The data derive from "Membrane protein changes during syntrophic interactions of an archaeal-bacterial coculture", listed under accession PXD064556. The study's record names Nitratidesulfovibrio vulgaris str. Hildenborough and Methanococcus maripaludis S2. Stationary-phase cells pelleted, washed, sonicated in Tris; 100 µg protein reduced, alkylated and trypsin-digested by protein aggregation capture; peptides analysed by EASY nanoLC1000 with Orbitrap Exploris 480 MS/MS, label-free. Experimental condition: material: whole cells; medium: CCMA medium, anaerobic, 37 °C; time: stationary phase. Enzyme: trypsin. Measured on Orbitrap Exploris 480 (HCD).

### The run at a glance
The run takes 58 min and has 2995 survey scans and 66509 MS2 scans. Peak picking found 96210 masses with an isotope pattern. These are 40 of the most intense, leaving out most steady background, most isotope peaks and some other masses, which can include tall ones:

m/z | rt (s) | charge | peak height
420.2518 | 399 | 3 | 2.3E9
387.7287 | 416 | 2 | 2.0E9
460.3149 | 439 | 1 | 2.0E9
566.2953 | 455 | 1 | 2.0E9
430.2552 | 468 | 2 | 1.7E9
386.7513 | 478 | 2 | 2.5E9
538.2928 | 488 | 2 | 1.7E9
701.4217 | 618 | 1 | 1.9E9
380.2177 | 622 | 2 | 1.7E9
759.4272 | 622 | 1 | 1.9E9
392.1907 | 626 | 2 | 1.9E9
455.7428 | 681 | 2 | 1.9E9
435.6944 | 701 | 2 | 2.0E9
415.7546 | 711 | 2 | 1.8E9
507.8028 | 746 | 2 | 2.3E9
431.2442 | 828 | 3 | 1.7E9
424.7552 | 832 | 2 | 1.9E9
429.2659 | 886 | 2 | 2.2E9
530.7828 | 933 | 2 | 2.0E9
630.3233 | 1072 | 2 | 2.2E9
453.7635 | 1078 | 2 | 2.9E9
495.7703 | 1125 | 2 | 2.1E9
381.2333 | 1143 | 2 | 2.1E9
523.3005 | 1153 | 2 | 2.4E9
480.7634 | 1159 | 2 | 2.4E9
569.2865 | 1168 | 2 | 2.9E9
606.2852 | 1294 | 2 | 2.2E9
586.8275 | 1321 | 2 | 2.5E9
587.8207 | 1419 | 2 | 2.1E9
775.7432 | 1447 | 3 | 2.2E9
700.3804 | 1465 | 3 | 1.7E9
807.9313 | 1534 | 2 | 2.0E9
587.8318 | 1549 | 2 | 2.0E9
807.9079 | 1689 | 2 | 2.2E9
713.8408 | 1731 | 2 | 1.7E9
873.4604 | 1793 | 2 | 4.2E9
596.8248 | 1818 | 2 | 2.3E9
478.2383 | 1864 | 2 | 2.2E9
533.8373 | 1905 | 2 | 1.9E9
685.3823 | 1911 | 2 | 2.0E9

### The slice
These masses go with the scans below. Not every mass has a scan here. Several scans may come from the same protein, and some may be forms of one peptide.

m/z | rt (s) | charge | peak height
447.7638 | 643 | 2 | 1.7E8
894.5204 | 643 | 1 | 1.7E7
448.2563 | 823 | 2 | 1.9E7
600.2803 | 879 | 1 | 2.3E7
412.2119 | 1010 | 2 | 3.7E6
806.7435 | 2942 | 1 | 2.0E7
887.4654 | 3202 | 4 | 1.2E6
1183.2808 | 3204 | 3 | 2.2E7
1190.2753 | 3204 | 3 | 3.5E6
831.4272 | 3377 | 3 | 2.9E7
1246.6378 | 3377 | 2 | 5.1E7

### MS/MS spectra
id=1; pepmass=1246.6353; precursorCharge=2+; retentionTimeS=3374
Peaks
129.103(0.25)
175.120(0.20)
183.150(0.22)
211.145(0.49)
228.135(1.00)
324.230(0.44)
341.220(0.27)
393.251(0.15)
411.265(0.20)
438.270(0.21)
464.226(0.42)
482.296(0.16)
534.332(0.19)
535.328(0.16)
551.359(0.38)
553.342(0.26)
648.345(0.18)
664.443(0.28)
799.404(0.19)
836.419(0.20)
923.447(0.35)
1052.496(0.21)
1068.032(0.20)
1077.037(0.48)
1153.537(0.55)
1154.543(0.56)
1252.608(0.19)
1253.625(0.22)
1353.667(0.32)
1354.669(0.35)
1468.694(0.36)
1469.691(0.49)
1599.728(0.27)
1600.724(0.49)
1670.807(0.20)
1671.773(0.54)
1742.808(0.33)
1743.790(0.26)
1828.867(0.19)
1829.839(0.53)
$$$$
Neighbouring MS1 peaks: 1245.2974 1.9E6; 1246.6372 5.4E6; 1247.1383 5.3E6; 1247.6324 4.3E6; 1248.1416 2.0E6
Fragment matches: 175.120 (y1), 464.226 (y4), 648.345 (y6), 836.419 (y8), 923.447 (y9), 1052.496 (y10), 1153.537 (y11), 1252.608 (y12), 1353.667 (y13), 1468.694 (y14), 1599.728 (y15), 228.135 (b2), 341.220 (b3), 438.270 (b4), 551.359 (b5), 664.443 (b6), 1068.032 (y21-NH3++), 534.332 (b5-NH3), 183.150 (IP-CO internal), 211.145 (IP internal), 324.230 (IPL internal), 411.265 (PLLS internal), 553.342 (PLLSAA internal), 1154.543 (y11 iso1), 1354.669 (y13 iso1), 1469.691 (y14 iso1), 1600.724 (y15 iso1)
Candidate: LNIPLLSAAMDTVTESGMAISMAR (99%)
Source protein: Inosine-5'-monophosphate dehydrogenase (guaB, Q72D85, Nitratidesulfovibrio vulgaris)

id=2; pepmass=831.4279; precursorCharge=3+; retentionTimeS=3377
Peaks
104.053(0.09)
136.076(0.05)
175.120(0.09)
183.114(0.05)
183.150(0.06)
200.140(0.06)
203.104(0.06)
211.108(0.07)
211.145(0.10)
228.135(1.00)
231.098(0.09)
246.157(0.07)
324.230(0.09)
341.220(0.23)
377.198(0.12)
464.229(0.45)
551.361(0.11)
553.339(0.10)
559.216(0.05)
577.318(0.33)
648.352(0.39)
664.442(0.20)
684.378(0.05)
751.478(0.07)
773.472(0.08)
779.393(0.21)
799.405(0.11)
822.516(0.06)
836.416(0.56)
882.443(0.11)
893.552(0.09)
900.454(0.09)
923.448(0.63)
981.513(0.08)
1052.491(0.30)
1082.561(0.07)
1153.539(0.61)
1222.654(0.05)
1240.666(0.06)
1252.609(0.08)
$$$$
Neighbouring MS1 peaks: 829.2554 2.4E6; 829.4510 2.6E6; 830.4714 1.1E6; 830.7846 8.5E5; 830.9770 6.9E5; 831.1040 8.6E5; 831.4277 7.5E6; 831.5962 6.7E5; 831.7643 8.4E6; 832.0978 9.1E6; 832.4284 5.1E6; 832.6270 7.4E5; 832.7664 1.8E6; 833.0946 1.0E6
The same neutral mass as scan 1, at another charge and at about the same time. Shared peaks include scan 1's y1, y4, y6, y8, y9, y10, y11 and y12.
Fragment matches: 175.120 (y1), 246.157 (y2), 377.198 (y3), 464.229 (y4), 577.318 (y5), 648.352 (y6), 779.393 (y7), 836.416 (y8), 923.448 (y9), 1052.491 (y10), 1153.539 (y11), 1252.609 (y12), 228.135 (b2), 341.220 (b3), 551.361 (b5), 664.442 (b6), 751.478 (b7), 822.516 (b8), 893.552 (b9), 1240.666 (b12), 211.108 (b2-NH3), 1222.654 (b12-H2O), 200.140 (a2), 183.150 (IP-CO internal), 203.104 (TE-CO internal), 211.145 (IP internal), 231.098 (TE internal), 324.230 (IPL internal), 553.339 (PLLSAA internal), 104.053 (M immonium)
Candidate: LNIPLLSAAMDTVTESGMAISMAR (99%)
Source protein: Inosine-5'-monophosphate dehydrogenase (guaB, Q72D85, Nitratidesulfovibrio vulgaris)

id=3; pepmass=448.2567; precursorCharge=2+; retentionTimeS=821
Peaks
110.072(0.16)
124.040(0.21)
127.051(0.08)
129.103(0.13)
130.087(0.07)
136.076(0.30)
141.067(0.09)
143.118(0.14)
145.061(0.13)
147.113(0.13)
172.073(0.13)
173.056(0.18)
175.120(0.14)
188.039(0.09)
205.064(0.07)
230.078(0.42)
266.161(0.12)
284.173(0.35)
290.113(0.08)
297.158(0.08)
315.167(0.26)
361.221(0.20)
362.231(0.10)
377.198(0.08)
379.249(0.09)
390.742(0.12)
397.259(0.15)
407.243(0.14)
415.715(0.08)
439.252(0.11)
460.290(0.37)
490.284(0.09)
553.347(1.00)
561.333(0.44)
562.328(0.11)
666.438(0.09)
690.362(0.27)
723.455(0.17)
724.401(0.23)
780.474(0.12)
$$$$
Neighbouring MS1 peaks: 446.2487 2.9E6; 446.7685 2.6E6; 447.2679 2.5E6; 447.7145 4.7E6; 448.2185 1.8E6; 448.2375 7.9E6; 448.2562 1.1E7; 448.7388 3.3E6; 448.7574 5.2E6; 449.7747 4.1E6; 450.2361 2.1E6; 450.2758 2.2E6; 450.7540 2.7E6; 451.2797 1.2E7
Fragment matches: 147.113 (y1), 284.173 (y2), 397.259 (y3), 553.347 (y5), 666.438 (y6), 723.455 (y7), 362.231 (y7++), 780.474 (y8), 390.742 (y8++), 173.056 (b2), 230.078 (b3), 129.103 (y1-H2O), 130.087 (y1-NH3), 266.161 (y2-H2O), 379.249 (y3-H2O), 145.061 (a2), 439.252 (precursor-H2O++), 407.243 (GVIH internal), 110.072 (H immonium)
Candidate: N(+0.98)GGIGVIHK (99%)
Source protein: Inosine-5'-monophosphate dehydrogenase (guaB, Q72D85, Nitratidesulfovibrio vulgaris)

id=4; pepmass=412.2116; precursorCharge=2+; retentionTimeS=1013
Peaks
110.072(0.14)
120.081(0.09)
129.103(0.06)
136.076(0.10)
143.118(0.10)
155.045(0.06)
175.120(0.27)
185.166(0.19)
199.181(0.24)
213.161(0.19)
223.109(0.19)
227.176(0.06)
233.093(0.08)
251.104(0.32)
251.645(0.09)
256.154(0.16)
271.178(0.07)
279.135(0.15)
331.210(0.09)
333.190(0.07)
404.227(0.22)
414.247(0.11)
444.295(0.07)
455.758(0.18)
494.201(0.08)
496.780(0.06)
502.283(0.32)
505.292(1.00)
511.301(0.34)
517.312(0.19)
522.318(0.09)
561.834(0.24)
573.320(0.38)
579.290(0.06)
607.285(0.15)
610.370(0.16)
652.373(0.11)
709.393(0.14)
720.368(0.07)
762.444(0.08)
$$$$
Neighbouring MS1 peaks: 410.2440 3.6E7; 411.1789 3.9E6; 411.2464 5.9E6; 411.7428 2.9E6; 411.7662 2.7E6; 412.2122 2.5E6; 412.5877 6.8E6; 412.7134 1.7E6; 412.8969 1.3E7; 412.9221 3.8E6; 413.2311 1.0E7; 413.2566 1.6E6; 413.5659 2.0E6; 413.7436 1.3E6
Fragment matches: none made
Candidate: none found
Some peaks fit a peptide that may have been co-isolated: GSHPDIIIASAR (3+), giving 175.120 (y1), 333.190 (y3), 404.227 (y4), 494.201 (b5), 517.312 (y5), 607.285 (b6), 720.368 (b7)

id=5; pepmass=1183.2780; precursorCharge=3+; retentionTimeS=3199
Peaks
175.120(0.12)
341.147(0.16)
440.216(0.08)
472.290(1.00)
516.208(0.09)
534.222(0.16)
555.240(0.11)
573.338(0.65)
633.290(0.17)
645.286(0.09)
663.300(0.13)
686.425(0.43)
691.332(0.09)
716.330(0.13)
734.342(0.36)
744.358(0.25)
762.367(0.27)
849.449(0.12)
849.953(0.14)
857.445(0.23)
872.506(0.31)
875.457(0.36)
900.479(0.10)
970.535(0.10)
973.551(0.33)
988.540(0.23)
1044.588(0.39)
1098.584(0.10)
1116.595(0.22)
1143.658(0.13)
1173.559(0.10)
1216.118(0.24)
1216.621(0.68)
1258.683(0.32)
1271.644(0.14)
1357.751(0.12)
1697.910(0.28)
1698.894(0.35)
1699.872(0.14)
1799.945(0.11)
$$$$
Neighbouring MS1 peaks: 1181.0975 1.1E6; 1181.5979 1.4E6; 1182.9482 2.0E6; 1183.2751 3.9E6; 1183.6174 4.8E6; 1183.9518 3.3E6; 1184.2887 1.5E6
Fragment matches: 175.120 (y1), 472.290 (y4), 573.338 (y5), 686.425 (y6), 872.506 (y7), 973.551 (y8), 1044.588 (y9), 1143.658 (y10), 1258.683 (y11), 1357.751 (y12), 1697.910 (y15), 849.449 (y15++), 1216.118 (y22++), 663.300 (b6), 762.367 (b7), 875.457 (b8), 988.540 (b9), 1116.595 (b10), 1271.644 (y23-NH3++), 645.286 (b6-H2O), 744.358 (b7-H2O), 857.445 (b8-H2O), 970.535 (b9-H2O), 1098.584 (b10-H2O), 341.147 (PDQ internal), 440.216 (PDQV internal), 534.222 (PGYSE internal), 555.240 (PDQVD internal), 633.290 (PGYSEV internal), 849.953 (y15++ iso1), 1216.621 (y22++ iso1)
Candidate: ALTFDDVLLQPGYSEVTPDQVDVATWLTPSIR picked at isotope +1 (60%) / ALTFDDVLLQPGYSEVTPDQ(+0.98)VDVATWLTPSIR (35%)
Source protein: Inosine-5'-monophosphate dehydrogenase (guaB, Q72D85, Nitratidesulfovibrio vulgaris)

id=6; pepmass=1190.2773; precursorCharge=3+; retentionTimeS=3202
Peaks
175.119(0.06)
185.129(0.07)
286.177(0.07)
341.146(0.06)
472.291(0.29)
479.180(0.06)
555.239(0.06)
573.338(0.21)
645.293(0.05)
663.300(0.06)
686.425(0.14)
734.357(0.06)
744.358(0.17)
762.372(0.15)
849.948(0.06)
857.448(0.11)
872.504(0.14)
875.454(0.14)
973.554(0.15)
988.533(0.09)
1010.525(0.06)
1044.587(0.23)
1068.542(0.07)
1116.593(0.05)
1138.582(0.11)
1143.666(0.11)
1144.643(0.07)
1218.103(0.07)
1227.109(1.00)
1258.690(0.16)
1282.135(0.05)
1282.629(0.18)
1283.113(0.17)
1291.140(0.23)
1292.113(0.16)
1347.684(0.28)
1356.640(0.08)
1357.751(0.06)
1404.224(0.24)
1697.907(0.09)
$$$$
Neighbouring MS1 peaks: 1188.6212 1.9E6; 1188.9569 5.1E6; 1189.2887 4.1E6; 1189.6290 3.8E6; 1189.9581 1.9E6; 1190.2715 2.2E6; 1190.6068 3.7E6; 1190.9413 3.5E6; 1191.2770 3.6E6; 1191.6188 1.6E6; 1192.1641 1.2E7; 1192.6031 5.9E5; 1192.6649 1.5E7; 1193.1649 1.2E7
Fragment matches: 175.119 (y1), 472.291 (y4), 573.338 (y5), 686.425 (y6), 872.504 (y7), 973.554 (y8), 1044.587 (y9), 1143.666 (y10), 1258.690 (y11), 1357.751 (y12), 1697.907 (y15), 1068.542 (y19++), 1227.109 (y22++), 1291.140 (y23++), 1347.684 (y24++), 1404.224 (y25++), 185.129 (b2), 286.177 (b3), 663.300 (b6), 762.372 (b7), 875.454 (b8), 988.533 (b9), 1116.593 (b10), 1218.103 (y22-H2O++), 1282.135 (y23-H2O++), 1282.629 (y23-NH3++), 645.293 (b6-H2O), 744.358 (b7-H2O), 857.448 (b8-H2O), 341.146 (PDQ internal), 479.180 (TFDD internal)
Candidate: ALTFDDVLLQPGYSEVTPDQVDVATWLTPSIR, carrying a sodium ion in place of a proton (+21.982 Da) at an undetermined site (90%)
Source protein: Inosine-5'-monophosphate dehydrogenase (guaB, Q72D85, Nitratidesulfovibrio vulgaris)

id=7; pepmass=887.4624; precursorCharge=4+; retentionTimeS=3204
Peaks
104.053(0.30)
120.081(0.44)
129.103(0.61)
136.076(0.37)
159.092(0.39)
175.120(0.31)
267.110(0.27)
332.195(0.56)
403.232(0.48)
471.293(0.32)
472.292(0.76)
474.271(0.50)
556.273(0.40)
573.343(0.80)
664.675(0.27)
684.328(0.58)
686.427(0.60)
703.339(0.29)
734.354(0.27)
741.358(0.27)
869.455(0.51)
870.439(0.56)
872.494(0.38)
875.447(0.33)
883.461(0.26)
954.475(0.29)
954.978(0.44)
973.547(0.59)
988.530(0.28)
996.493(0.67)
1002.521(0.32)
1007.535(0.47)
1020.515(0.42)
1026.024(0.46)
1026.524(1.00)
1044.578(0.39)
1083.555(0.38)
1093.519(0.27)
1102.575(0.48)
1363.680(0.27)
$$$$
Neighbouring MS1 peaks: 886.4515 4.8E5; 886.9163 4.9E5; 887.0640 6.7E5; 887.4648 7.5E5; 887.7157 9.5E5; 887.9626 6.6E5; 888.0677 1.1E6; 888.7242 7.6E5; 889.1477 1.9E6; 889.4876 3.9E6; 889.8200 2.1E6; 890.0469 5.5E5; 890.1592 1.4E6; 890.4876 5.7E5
Relative to scan 6, this peptide measures about 21.99 Da lighter. The peaks in common include that scan's b9, y1, y4, y5, y6, y7, y8 and y9.
Fragment matches: 175.120 (y1), 472.292 (y4), 573.343 (y5), 686.427 (y6), 872.494 (y7), 973.547 (y8), 1044.578 (y9), 875.447 (b8), 988.530 (b9), 120.081 (F immonium), 136.076 (Y immonium), 159.092 (W immonium)
Candidate: ALTFDDVLLQPGYSEVTPDQVDVATWLTPSIR (90%)
Source protein: Inosine-5'-monophosphate dehydrogenase (guaB, Q72D85, Nitratidesulfovibrio vulgaris)

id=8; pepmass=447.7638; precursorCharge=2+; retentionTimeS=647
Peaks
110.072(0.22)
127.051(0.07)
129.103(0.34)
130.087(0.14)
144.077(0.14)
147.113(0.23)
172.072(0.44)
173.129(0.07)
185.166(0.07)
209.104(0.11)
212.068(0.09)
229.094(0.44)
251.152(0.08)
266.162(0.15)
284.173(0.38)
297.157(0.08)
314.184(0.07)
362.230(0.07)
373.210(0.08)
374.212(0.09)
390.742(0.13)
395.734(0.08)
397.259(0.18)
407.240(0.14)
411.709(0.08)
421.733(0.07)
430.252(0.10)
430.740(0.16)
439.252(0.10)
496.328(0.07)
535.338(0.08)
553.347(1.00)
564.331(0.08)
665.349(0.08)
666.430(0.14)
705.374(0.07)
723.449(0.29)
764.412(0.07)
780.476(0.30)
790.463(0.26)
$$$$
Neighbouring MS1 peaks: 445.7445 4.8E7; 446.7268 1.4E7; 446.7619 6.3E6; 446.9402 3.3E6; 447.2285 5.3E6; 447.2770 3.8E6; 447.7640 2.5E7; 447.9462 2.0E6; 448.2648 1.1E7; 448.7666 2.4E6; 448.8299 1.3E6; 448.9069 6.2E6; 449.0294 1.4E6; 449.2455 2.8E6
Compared with scan 3, this peptide measures about 0.99 Da lighter. Shared peaks include scan 3's y2, y3, y5, y6, y7, y7++, y8 and y8++. Shifted by that mass: scan 3's b2 to 172.072, b3 to 229.094.
Fragment matches: 147.113 (y1), 284.173 (y2), 397.259 (y3), 496.328 (y4), 553.347 (y5), 666.430 (y6), 723.449 (y7), 362.230 (y7++), 780.476 (y8), 390.742 (y8++), 172.072 (b2), 229.094 (b3), 129.103 (y1-H2O), 130.087 (y1-NH3), 266.162 (y2-H2O), 212.068 (b3-NH3), 144.077 (a2), 439.252 (precursor-NH3++), 251.152 (IH internal), 407.240 (GVIH internal), 110.072 (H immonium)
Candidate: NGGIGVIHK (99%)
Source protein: Inosine-5'-monophosphate dehydrogenase (guaB, Q72D85, Nitratidesulfovibrio vulgaris)

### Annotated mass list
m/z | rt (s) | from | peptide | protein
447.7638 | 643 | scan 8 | NGGIGVIHK | guaB
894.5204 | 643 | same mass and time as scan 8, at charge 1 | NGGIGVIHK | guaB
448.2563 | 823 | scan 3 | N(+0.98)GGIGVIHK | guaB
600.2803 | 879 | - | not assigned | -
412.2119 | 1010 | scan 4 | not assigned | -
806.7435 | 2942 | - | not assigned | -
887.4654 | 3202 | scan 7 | ALTFDDVLLQPGYSEVTPDQVDVATWLTPSIR | guaB
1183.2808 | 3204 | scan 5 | ALTFDDVLLQPGYSEVTPDQVDVATWLTPSIR picked at isotope +1 (uncertain) | guaB
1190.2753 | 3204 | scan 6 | ALTFDDVLLQPGYSEVTPDQVDVATWLTPSIR, carrying a sodium ion in place of a proton (+21.982 Da) at an undetermined site | guaB
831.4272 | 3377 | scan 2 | LNIPLLSAAMDTVTESGMAISMAR | guaB
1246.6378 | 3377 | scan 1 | LNIPLLSAAMDTVTESGMAISMAR | guaB

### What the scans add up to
- Scans 1, 2, 3, 5, 6, 7 and 8: 3 peptides of Inosine-5'-monophosphate dehydrogenase (guaB, Q72D85, Nitratidesulfovibrio vulgaris). These scans cover residues 8-72 of its 485 residues.